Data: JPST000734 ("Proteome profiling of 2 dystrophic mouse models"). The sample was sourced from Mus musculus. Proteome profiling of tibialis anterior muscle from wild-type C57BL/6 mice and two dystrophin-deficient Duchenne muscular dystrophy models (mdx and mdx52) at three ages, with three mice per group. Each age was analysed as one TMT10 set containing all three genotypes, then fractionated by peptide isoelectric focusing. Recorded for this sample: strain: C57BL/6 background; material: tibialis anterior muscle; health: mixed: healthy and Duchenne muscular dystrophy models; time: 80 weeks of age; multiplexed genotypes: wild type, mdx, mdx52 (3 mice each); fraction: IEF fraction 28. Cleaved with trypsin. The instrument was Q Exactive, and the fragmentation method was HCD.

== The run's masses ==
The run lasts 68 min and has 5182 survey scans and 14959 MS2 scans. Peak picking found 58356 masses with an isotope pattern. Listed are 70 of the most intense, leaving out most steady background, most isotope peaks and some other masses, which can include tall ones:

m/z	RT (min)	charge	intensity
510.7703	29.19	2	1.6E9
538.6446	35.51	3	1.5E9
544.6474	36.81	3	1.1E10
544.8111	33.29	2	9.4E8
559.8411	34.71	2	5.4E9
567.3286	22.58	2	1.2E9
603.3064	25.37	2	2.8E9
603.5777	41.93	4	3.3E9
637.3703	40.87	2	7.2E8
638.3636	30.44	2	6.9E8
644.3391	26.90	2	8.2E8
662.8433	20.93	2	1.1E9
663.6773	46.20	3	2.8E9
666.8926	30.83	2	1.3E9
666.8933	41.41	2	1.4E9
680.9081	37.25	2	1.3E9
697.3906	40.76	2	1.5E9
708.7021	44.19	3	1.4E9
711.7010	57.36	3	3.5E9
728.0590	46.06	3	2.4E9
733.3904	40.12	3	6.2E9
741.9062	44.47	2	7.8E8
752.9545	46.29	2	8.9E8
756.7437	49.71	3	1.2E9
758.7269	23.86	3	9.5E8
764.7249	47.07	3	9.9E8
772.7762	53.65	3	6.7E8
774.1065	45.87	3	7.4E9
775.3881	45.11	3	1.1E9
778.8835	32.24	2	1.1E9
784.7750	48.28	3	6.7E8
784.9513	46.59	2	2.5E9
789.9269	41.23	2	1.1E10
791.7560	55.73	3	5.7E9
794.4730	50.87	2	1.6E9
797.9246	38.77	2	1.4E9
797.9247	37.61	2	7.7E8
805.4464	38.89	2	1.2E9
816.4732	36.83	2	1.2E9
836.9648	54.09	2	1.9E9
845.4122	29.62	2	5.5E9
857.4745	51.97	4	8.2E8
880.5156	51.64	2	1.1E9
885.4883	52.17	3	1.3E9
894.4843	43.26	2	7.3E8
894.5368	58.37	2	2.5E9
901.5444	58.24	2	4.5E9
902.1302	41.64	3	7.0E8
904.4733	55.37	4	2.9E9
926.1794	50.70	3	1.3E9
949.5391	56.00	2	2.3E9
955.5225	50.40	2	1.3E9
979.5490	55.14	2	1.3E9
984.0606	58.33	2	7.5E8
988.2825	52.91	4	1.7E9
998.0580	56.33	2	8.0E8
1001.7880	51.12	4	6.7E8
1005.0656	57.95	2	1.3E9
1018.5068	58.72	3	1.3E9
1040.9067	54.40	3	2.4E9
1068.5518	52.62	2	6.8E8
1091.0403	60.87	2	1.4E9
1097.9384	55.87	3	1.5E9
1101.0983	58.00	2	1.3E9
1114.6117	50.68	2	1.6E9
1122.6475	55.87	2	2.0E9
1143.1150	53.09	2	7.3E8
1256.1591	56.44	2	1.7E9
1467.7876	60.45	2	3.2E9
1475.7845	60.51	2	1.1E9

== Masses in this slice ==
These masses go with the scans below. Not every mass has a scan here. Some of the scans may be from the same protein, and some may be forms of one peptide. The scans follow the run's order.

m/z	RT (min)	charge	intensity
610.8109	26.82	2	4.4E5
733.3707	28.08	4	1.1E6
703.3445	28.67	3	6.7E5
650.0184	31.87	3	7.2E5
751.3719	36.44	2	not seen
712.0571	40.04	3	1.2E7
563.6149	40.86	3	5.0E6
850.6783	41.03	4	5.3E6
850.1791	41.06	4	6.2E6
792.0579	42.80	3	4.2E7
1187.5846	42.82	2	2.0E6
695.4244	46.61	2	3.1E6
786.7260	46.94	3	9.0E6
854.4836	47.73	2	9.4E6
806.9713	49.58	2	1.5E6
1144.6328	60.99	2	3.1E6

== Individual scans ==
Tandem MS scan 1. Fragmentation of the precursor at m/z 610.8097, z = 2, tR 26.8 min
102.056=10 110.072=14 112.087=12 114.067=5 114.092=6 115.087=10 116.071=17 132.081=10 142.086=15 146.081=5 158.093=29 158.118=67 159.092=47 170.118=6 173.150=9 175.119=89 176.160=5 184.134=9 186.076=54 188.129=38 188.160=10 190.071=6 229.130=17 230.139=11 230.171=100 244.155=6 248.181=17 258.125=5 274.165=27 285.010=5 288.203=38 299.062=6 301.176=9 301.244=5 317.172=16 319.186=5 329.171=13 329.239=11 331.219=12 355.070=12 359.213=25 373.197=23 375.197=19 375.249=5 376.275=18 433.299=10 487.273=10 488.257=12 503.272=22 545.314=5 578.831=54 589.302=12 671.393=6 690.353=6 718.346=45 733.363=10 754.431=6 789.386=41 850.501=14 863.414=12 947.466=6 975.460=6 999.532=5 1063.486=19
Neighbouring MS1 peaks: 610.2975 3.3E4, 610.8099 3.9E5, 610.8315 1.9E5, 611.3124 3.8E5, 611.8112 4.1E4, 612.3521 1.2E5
Peak assignments:
  102.056 imm. E
  112.087 imm. R-NH3
  158.093 y1-NH3+
  159.092 imm. W
  175.119 y1+
  229.130 y2-NH3+
  230.171 whole tag
  331.219 a1+
  359.213 b1+
  488.257 b2+
  503.272 y4+
  589.302 b3+
  690.353 a4+
  718.346 b4+
  733.363 y6+
  789.386 b5+
  947.466 a6+
  975.460 b6+
Leading candidate: [TMT6plex]-EETEAWAR
Confidence: 0.99
Source protein: Polyamine deacetylase HDAC10 (Hdac10, Q6P3E7)

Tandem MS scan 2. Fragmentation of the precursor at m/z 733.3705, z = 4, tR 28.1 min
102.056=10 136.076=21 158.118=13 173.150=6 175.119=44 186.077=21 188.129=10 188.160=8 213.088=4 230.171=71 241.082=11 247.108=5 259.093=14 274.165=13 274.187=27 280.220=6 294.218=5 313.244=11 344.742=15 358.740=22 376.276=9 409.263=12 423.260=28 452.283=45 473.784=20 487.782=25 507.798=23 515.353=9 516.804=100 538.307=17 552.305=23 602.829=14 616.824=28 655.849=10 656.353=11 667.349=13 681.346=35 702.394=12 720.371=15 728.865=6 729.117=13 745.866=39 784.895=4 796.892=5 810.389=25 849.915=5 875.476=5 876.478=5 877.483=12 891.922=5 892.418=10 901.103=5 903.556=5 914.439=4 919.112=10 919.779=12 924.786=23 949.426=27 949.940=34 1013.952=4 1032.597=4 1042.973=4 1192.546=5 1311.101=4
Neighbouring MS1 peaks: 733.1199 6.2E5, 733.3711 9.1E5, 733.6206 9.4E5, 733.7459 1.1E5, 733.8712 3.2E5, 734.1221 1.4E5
Peak assignments:
  102.056 imm. E
  136.076 imm. Y
  175.119 y1+
  230.171 whole tag
  241.082 internal-EE-H2O
  259.093 internal-EE
  294.218 b1++
  358.740 b2++
  423.260 b3++
  452.283 y6++
  487.782 b4++
  507.798 y7-H2O++
  515.353 y2-NH3+
  516.804 y7++
  552.305 b5++
  616.824 b6++
  655.849 y9++
  656.353 y9++ isotope
  681.346 b7++
  720.371 y10++
  728.865 precursor-NH3++++
  729.117 precursor-NH3++++ isotope
  745.866 b8++
  784.895 y11++
  810.389 b9++
  891.922 b10++
  892.418 b10++ isotope
  903.556 y6+
  919.112 b17+++
  949.426 b11++
  1013.952 b12++
  1032.597 y7+
  1042.973 y15++
Leading candidate: [TMT6plex]-K[TMT6plex]EEEEEEEEYDEGSNLK[TMT6plex]R with an M+1 precursor
Confidence: 0.90
Source protein: Malectin (Mlec, Q6ZQI3)

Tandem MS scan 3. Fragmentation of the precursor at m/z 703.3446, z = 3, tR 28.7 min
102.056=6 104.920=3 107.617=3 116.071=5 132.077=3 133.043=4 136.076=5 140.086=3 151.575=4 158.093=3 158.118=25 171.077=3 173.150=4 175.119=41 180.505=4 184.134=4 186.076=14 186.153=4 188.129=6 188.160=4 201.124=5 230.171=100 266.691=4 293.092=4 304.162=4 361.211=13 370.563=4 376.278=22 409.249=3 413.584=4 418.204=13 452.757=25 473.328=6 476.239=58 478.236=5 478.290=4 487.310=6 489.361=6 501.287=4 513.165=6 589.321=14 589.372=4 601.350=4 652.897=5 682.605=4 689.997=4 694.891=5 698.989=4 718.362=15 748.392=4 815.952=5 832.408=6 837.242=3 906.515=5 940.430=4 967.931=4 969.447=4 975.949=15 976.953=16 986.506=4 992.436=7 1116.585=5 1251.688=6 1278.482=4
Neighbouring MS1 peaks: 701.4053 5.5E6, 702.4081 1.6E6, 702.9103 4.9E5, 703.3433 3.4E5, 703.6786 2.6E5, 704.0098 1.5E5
Peak assignments:
  102.056 imm. E
  133.043 imm. C(cam)
  158.093 y1-NH3+
  175.119 y1+
  230.171 whole tag
  304.162 y2+
  361.211 b1+
  418.204 y3+
  452.757 y5++
  476.239 b2+
  589.321 b3+
  601.350 internal-K[TMT6plex]EN
  718.362 b4+
  832.408 b5+
  992.436 b6+
  1116.585 y7+
Leading candidate: [TMT6plex]-MDLENC[Carbamidomethyl]PDK[TMT6plex]ENER
Confidence: 0.99
Source protein: LIM and calponin homology domains-containing protein 1 (Limch1, Q3UH68)

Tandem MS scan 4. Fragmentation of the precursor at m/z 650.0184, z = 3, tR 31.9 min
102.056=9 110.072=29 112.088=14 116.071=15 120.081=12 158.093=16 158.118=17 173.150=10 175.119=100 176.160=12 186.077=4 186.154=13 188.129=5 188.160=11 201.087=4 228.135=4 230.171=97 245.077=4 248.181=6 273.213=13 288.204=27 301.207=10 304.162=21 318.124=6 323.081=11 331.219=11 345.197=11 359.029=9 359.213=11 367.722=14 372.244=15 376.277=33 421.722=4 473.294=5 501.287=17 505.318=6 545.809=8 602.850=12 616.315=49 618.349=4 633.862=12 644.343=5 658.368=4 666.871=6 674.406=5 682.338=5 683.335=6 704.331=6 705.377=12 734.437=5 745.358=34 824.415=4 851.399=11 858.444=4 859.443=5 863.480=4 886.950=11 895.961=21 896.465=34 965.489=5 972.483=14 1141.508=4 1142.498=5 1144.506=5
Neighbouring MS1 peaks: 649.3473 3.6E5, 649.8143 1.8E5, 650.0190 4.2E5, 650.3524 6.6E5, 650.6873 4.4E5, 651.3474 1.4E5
Peak assignments:
  102.056 imm. E
  112.088 imm. R-NH3
  158.093 y1-NH3+
  175.119 y1+
  230.171 whole tag
  273.213 a1+
  301.207 b1+
  367.722 y4++
  372.244 b2+
  473.294 a3+
  501.287 b3+
  545.809 y7++
  616.315 b4+
  644.343 precursor-NH3+++
  666.871 y9++
  734.437 y4+
  745.358 b5+
  858.444 b6+
  863.480 y5+
  972.483 b7+
Leading candidate: [TMT6plex]-AAEDELNIESK[TMT6plex]DR
Confidence: 0.99
Source protein: Mitochondrial inner membrane m-AAA protease component paraplegin (Spg7, Q3ULF4)

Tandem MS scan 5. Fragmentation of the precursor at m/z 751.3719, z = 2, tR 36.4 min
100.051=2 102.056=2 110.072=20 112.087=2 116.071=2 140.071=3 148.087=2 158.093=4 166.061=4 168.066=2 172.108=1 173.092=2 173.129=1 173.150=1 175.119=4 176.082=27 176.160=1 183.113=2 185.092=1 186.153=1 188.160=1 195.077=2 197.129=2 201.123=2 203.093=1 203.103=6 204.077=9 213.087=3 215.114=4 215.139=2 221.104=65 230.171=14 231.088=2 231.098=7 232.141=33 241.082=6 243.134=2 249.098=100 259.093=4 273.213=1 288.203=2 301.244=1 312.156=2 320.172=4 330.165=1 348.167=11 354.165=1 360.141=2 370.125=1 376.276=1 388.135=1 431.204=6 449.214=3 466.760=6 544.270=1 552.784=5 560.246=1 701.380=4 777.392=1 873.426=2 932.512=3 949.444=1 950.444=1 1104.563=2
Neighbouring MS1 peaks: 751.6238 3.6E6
Peak assignments: no ion series assigned
Leading candidate: unassigned

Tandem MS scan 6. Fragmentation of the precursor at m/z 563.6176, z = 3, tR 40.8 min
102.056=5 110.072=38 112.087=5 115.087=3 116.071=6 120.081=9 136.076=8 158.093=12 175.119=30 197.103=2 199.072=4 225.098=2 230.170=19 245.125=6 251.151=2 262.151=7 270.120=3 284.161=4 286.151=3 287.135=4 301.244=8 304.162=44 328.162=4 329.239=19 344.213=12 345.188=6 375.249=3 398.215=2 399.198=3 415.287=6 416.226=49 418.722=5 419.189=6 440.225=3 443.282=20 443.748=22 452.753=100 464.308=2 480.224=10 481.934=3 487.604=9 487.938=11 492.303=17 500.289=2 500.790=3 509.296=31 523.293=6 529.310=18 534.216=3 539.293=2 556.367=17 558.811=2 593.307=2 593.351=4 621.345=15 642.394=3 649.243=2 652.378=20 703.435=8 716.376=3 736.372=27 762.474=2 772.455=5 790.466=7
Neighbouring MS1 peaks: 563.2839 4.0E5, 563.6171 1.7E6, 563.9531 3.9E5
Peak assignments:
  102.056 imm. E
  110.072 imm. H
  112.087 imm. R-NH3
  120.081 imm. F
  158.093 y1-NH3+
  175.119 y1+
  230.170 whole tag
  286.151 y2-H2O+
  287.135 y2-NH3+
  304.162 y2+
  344.213 b1+
  415.287 a2+
  419.189 y3+
  443.282 b2+
  534.216 y4+
  556.367 b3+
  649.243 y5+
  703.435 b4+
  762.474 a5+
  772.455 b5-H2O+
  790.466 b5+
Leading candidate: [TMT6plex]-NVLFSHLDDN[Deamidated]ER
Confidence: 0.90
Source protein: cAMP-dependent protein kinase type I-beta regulatory subunit (Prkar1b, P12849) (or a close relative)

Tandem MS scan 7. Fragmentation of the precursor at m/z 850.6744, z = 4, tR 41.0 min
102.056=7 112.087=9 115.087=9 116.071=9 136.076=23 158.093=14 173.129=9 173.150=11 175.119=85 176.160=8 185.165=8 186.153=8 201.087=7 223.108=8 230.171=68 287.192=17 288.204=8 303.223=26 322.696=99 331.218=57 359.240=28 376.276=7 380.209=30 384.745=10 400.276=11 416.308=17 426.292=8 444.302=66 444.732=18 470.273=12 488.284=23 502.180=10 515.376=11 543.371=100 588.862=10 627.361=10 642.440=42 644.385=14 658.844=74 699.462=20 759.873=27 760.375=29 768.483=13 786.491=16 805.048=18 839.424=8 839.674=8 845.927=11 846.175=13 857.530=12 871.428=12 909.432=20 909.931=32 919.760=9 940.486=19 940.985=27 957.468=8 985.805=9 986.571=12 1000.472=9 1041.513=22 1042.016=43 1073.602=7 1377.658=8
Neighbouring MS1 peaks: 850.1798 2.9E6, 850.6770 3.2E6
Peak assignments:
  102.056 imm. E
  112.087 imm. R-NH3
  136.076 imm. Y
  158.093 y1-NH3+
  175.119 y1+
  201.087 internal-AE
  230.171 whole tag
  288.204 y2+
  303.223 a1+
  322.696 y5++
  331.218 b1+
  359.240 y3+
  380.209 y6++
  416.308 a2+
  426.292 b2-H2O+
  444.302 b2+
  444.732 y7++
  470.273 y4-H2O+
  488.284 y4+
  502.180 internal-PSDSD
  515.376 a3+
  543.371 b3+
  627.361 y5-NH3+
  642.440 b4+
  644.385 y5+
  658.844 y11++
  699.462 b5+
  759.873 y13++
  760.375 y13++ isotope
  768.483 b6-H2O+
  786.491 b6+
  845.927 precursor-NH3++++
  846.175 precursor-NH3++++ isotope
  857.530 b7+
  871.428 y7-NH3+
  909.432 y16++
  909.931 y16++ isotope
  940.486 b16++
  940.985 b16++ isotope
  986.571 b8+
  1000.472 y8-NH3+
  1041.513 b18++
  1042.016 b18++ isotope
  1073.602 b9+
  1377.658 b24++
Leading candidate: [TMT6plex]-TLVVGSAESYTSRPSDSDVSLEEDREALR with an M+2 precursor
Confidence: 0.90
Source protein: Voltage-dependent L-type calcium channel subunit beta-1 (Cacnb1, A2A542)

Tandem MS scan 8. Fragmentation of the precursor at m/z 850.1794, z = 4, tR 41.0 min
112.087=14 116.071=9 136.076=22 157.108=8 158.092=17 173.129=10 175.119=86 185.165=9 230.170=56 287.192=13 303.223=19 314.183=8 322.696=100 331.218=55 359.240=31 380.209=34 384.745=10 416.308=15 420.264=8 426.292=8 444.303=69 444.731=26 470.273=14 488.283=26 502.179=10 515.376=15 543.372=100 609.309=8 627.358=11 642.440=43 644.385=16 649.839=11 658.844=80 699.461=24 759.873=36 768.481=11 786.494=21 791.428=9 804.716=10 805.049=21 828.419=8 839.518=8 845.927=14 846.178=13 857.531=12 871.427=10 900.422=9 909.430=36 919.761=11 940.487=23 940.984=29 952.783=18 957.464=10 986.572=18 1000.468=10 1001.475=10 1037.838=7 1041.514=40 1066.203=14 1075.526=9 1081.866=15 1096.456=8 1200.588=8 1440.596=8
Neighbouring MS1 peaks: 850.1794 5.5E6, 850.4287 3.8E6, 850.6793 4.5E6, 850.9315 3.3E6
Peak assignments:
  112.087 imm. R-NH3
  136.076 imm. Y
  157.108 y1-H2O+
  158.092 y1-NH3+
  175.119 y1+
  230.170 whole tag
  303.223 a1+
  314.183 y5-NH3++
  322.696 y5++
  331.218 b1+
  359.240 y3+
  380.209 y6++
  416.308 a2+
  426.292 b2-H2O+
  444.303 b2+
  444.731 y7++
  470.273 y4-H2O+
  488.283 y4+
  502.179 internal-PSDSD
  515.376 a3+
  543.372 b3+
  609.309 y10++
  627.358 y5-NH3+
  642.440 b4+
  644.385 y5+
  649.839 y11-H2O++
  658.844 y11++
  699.461 b5+
  759.873 y13++
  768.481 b6-H2O+
  786.494 b6+
  804.716 y21+++
  805.049 y21+++ isotope
  839.518 b7-H2O+
  845.927 precursor-NH3++++
  846.178 precursor-NH3++++ isotope
  857.531 b7+
  871.427 y7-NH3+
  900.422 y24+++
  909.430 y16++
  940.487 b16++
  940.984 b16++ isotope
  986.572 b8+
  1000.468 y8-NH3+
  1001.475 y8-NH3+ isotope
  1041.514 b18++
  1200.588 y10-NH3+
Leading candidate: [TMT6plex]-TLVVGSAESYTSRPSDSDVSLEEDREALR
Confidence: 0.99
Source protein: Voltage-dependent L-type calcium channel subunit beta-1 (Cacnb1, A2A542)

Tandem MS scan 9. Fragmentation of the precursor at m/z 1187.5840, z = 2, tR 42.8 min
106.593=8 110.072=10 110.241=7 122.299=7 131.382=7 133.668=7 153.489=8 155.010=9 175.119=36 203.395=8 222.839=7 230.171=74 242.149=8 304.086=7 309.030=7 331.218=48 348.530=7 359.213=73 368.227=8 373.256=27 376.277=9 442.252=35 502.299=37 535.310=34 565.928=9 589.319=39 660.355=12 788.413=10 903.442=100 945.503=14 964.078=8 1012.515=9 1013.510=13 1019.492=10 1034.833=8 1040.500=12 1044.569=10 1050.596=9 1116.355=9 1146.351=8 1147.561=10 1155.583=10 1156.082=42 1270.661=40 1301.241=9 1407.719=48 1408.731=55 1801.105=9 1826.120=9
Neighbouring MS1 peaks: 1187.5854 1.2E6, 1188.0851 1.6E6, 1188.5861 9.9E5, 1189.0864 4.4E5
Peak assignments:
  110.072 imm. H
  175.119 y1+
  230.171 whole tag
  331.218 a1+
  359.213 b1+
  373.256 y3+
  442.252 b2-CH4SO+
  502.299 y4+
  589.319 b3-CH4SO+
  660.355 b4-CH4SO+
  788.413 b5-CH4SO+
  903.442 b6-CH4SO+
  945.503 y8+
  1040.500 b7-CH4SO+
  1044.569 y9+
  1155.583 precursor-CH4SO++
  1270.661 y11+
  1407.719 y12+
  1408.731 y12+ isotope
Leading candidate: [TMT6plex]-EM[Oxidation]FAQDHPEVNSLEEVVR
Confidence: 0.90
Source protein: NADP-dependent malic enzyme, mitochondrial (Me3, Q8BMF3)

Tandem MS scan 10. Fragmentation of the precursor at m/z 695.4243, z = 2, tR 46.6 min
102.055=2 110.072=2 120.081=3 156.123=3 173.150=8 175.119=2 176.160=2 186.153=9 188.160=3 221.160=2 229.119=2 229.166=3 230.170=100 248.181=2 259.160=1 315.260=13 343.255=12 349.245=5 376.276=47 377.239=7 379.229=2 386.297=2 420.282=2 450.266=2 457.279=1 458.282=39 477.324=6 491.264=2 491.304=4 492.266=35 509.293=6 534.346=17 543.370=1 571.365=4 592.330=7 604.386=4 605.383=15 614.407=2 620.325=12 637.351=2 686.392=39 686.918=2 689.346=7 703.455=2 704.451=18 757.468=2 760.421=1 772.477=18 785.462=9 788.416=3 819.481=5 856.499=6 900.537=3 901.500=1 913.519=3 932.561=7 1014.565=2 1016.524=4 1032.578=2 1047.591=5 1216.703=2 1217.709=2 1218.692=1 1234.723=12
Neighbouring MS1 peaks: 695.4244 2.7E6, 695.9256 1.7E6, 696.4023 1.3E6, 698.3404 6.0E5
Peak assignments:
  229.119 internal-DL
  230.170 whole tag
  315.260 a1+
  343.255 b1+
  376.276 y1+
  458.282 b2+
  477.324 y2+
  534.346 y3+
  543.370 a3+
  571.365 b3+
  605.383 y4+
  686.392 b4+
  704.451 y5+
  757.468 a5+
  785.462 b5+
  819.481 y6+
  856.499 b6+
  913.519 b7+
  932.561 y7+
  1014.565 b8+
  1047.591 y8+
Leading candidate: [TMT6plex]-IDLDVAGTK[TMT6plex]
Confidence: 0.99
Source protein: Amine oxidase (Aoc1l3, Q6WIZ7)

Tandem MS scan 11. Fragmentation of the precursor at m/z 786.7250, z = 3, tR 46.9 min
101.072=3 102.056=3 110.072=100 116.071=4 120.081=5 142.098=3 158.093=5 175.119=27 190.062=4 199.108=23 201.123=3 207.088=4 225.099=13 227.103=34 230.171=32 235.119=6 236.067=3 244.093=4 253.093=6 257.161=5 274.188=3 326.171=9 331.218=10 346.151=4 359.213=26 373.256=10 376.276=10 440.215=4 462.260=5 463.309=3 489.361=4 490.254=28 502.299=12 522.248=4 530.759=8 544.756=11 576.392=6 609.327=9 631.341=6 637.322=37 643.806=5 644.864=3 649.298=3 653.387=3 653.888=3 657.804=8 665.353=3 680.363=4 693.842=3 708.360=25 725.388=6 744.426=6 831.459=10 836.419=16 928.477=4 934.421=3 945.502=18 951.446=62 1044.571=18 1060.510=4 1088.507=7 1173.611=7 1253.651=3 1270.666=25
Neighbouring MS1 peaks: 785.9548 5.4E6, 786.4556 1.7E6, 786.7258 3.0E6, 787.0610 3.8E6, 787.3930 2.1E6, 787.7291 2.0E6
Compared with scan 9, this peptide measures about 16.00 Da lighter. The peaks in common include scan 9's b1+, y1+, y3+, y4+, y8+, y9+ and y11+.
Peak assignments:
  101.072 imm. Q
  102.056 imm. E
  110.072 imm. H
  120.081 imm. F
  158.093 y1-NH3+
  175.119 y1+
  199.108 internal-PE-CO
  201.123 internal-SL
  225.099 internal-DH-CO
  227.103 internal-PE
  230.171 whole tag
  235.119 internal-HP
  244.093 internal-QD
  253.093 internal-DH
  257.161 y2-NH3+
  274.188 y2+
  326.171 internal-PEV
  331.218 a1+
  359.213 b1+
  373.256 y3+
  440.215 internal-PEVN
  462.260 a2+
  490.254 b2+
  502.299 y4+
  544.756 b7++
  609.327 a3+
  631.341 y5+
  637.322 b3+
  657.804 b9++
  680.363 a4+
  708.360 b4+
  744.426 y6+
  831.459 y7+
  836.419 b5+
  928.477 y8-NH3+
  934.421 b6-NH3+
  945.502 y8+
  951.446 b6+
  1044.571 y9+
  1060.510 a7+
  1088.507 b7+
  1173.611 y10+
  1270.666 y11+
Leading candidate: [TMT6plex]-EMFAQDHPEVNSLEEVVR
Confidence: 0.99
Source protein: NADP-dependent malic enzyme, mitochondrial (Me3, Q8BMF3)

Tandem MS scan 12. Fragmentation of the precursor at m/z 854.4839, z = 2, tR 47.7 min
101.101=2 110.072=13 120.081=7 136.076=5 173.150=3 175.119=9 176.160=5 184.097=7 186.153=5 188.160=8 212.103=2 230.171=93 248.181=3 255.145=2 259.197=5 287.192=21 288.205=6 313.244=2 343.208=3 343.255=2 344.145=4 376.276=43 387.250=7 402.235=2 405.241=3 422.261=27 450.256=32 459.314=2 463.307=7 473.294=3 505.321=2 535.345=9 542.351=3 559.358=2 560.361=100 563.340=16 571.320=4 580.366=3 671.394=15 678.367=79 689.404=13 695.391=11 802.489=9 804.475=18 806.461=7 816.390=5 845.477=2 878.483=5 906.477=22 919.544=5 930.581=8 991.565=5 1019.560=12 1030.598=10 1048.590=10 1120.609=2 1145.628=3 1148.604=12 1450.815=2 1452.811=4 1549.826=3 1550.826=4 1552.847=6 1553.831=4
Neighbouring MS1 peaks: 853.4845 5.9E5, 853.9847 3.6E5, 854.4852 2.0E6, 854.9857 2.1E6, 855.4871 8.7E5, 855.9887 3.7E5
Peak assignments:
  136.076 imm. Y
  230.171 whole tag
  259.197 a1+
  287.192 b1+
  344.145 internal-DK[Succinyl]
  376.276 y1+
  422.261 a2+
  450.256 b2+
  463.307 y2+
  535.345 a3+
  542.351 y3-H2O+
  560.361 y3+
  563.340 b3+
  671.394 y4-H2O+
  678.367 b4+
  689.404 y4+
  802.489 y5+
  845.477 precursor-H2O++
  878.483 a5+
  906.477 b5+
  991.565 a6+
  1019.560 b6+
  1030.598 y6+
  1120.609 a7+
  1145.628 y7+
  1148.604 b7+
Leading candidate: [TMT6plex]-GYLDK[Succinyl]LEPSK[TMT6plex]
Confidence: 0.90
Source protein: ATP synthase F(1) complex subunit alpha, mitochondrial (Atp5f1a, Q03265)

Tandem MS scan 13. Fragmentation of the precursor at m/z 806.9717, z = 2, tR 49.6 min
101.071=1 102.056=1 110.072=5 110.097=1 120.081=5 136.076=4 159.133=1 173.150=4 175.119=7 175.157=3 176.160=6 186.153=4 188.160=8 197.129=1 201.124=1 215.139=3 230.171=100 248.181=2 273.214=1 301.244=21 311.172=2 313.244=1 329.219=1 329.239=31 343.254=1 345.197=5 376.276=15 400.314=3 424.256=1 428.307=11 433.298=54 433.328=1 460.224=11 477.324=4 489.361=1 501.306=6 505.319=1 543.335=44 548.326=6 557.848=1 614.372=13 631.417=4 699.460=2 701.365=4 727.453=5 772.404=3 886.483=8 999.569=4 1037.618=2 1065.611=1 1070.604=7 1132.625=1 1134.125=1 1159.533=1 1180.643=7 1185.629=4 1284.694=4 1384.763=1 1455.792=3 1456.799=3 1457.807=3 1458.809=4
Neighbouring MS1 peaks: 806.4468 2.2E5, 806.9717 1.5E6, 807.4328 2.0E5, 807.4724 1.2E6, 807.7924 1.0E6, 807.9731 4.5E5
Peak assignments:
  230.171 whole tag
  301.244 a1+
  329.239 b1+
  376.276 y1+
  400.314 a2+
  428.307 b2+
  433.298 y2+
  543.335 b3+
  548.326 y3+
  614.372 b4+
  699.460 a5+
  727.453 b5+
  886.483 y7+
  999.569 y8+
  1037.618 a9+
  1065.611 b9+
  1070.604 y9+
  1180.643 b10+
  1185.629 y10+
  1284.694 y11+
Leading candidate: [TMT6plex]-VVDALGN[Ammonia-loss]AIDGK[TMT6plex]
Confidence: 0.70
Source protein: ATP synthase F(1) complex subunit alpha, mitochondrial (Atp5f1a, Q03265), if the peptide is right

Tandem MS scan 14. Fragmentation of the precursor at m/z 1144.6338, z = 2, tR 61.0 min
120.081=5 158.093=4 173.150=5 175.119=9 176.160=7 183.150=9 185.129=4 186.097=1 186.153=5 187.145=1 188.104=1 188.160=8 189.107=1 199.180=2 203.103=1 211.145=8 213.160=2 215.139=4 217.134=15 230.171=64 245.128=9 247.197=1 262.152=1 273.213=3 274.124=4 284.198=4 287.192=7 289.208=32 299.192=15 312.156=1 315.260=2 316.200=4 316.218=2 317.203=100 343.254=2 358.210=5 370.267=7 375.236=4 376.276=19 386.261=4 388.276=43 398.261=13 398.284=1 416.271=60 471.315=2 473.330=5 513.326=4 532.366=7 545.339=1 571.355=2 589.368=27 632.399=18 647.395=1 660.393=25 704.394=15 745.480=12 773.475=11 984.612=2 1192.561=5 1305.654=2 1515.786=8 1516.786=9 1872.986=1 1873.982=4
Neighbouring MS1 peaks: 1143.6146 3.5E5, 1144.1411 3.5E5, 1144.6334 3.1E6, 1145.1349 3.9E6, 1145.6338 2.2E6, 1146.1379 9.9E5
Peak assignments:
  120.081 imm. F
  158.093 y1-NH3+
  175.119 y1+
  183.150 internal-LP-CO
  187.145 internal-TI-CO
  211.145 internal-LP
  215.139 internal-TI
  230.171 whole tag
  245.128 y2-NH3+
  262.152 y2+
  284.198 internal-LLG
  289.208 a1+
  317.203 b1+
  358.210 y3-NH3+
  375.236 y3+
  388.276 a2+
  398.261 b2-H2O+
  416.271 b2+
  513.326 b3+
  571.355 y5-H2O+
  589.368 y5+
  632.399 a4+
  660.393 b4+
  704.394 y6+
  745.480 a5+
  773.475 b5+
  1192.561 y11+
  1305.654 y12+
  1515.786 y14+
  1516.786 y14+ isotope
  1872.986 y17+
Leading candidate: [TMT6plex]-SVPFLPLLGGC[Carbamidomethyl]VDDTILSR
Confidence: 0.99
Source protein: Large ribosomal subunit protein uL10m (Mrpl10, Q3TBW2)

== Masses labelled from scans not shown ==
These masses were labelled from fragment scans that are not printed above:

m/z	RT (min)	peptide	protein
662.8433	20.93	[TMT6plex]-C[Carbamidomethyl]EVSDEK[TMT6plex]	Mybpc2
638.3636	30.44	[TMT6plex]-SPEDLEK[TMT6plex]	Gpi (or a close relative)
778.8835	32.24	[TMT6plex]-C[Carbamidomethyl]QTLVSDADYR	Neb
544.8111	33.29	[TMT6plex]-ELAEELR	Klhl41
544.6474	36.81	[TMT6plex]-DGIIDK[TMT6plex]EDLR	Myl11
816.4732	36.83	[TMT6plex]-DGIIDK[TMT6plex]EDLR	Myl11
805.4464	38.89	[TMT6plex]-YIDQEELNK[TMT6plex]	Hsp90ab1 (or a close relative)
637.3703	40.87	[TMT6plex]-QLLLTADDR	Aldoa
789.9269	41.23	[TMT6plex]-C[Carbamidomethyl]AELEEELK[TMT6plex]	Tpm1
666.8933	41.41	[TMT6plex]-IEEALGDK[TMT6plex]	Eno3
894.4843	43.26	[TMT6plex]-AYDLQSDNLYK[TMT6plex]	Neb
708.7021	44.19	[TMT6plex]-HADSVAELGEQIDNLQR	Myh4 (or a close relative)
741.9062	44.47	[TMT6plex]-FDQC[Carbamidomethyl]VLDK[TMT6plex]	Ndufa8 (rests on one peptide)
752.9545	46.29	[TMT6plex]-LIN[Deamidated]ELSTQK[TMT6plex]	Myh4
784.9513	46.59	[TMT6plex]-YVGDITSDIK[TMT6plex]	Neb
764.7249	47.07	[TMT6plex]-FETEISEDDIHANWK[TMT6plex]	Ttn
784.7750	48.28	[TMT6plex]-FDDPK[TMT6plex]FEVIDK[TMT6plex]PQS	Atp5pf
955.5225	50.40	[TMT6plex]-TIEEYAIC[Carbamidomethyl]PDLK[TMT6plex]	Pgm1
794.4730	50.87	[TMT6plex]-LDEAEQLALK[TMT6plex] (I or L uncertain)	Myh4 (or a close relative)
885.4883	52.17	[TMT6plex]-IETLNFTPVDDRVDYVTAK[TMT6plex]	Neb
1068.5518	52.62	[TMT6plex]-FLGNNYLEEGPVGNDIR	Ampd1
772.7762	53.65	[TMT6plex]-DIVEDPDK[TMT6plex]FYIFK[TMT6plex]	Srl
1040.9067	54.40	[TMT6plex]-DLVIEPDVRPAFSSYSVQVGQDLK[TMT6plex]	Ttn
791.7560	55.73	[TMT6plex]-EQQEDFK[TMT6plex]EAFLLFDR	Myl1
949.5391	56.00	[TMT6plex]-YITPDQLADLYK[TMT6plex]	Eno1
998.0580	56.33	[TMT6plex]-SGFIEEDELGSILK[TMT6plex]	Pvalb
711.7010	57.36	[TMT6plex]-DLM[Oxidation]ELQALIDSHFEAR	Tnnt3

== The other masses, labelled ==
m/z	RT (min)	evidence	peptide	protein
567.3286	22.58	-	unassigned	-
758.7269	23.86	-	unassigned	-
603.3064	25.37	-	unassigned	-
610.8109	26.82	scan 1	[TMT6plex]-EETEAWAR	Hdac10
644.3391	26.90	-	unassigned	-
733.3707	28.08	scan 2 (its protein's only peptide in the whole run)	[TMT6plex]-K[TMT6plex]EEEEEEEEYDEGSNLK[TMT6plex]R with an M+1 precursor	Mlec (rests on one peptide)
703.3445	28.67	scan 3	[TMT6plex]-MDLENC[Carbamidomethyl]PDK[TMT6plex]ENER	Limch1
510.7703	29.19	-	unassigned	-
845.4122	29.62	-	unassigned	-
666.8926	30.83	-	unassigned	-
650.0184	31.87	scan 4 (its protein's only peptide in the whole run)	[TMT6plex]-AAEDELNIESK[TMT6plex]DR	Spg7 (rests on one peptide)
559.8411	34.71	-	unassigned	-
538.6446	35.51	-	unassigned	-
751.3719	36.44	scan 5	unassigned	-
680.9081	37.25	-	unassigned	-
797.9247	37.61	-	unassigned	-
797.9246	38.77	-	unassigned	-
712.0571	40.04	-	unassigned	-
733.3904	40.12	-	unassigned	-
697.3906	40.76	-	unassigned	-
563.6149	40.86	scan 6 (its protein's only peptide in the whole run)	[TMT6plex]-NVLFSHLDDN[Deamidated]ER	Prkar1b (or a close relative) (rests on one peptide)
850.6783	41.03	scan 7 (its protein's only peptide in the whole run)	[TMT6plex]-TLVVGSAESYTSRPSDSDVSLEEDREALR with an M+2 precursor	Cacnb1 (rests on one peptide)
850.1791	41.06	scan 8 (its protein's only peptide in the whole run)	[TMT6plex]-TLVVGSAESYTSRPSDSDVSLEEDREALR	Cacnb1 (rests on one peptide)
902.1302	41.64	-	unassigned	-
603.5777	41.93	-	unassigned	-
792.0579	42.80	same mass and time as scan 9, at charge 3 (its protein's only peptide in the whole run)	[TMT6plex]-EM[Oxidation]FAQDHPEVNSLEEVVR	Me3 (rests on one peptide)
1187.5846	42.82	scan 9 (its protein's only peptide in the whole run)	[TMT6plex]-EM[Oxidation]FAQDHPEVNSLEEVVR	Me3 (rests on one peptide)
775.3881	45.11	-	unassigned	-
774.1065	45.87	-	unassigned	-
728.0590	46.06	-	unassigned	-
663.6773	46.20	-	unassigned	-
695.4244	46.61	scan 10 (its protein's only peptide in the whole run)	[TMT6plex]-IDLDVAGTK[TMT6plex]	Aoc1l3 (rests on one peptide)
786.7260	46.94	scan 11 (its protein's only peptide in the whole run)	[TMT6plex]-EMFAQDHPEVNSLEEVVR	Me3 (rests on one peptide)
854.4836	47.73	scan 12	[TMT6plex]-GYLDK[Succinyl]LEPSK[TMT6plex]	Atp5f1a
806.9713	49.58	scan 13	[TMT6plex]-VVDALGN[Ammonia-loss]AIDGK[TMT6plex] (uncertain)	Atp5f1a, if the peptide is right
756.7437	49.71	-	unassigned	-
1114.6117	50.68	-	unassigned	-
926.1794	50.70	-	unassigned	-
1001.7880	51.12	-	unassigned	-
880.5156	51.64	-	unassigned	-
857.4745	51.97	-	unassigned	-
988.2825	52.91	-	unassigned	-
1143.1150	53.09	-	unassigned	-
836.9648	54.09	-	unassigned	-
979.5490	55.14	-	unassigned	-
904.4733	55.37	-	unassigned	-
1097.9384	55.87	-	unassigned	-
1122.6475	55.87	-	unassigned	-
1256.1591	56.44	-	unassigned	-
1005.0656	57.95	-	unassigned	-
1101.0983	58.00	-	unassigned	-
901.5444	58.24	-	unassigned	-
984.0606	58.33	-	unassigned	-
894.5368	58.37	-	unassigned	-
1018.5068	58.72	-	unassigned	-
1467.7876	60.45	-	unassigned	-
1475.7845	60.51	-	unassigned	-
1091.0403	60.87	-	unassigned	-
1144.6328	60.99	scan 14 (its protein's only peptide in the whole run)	[TMT6plex]-SVPFLPLLGGC[Carbamidomethyl]VDDTILSR	Mrpl10 (rests on one peptide)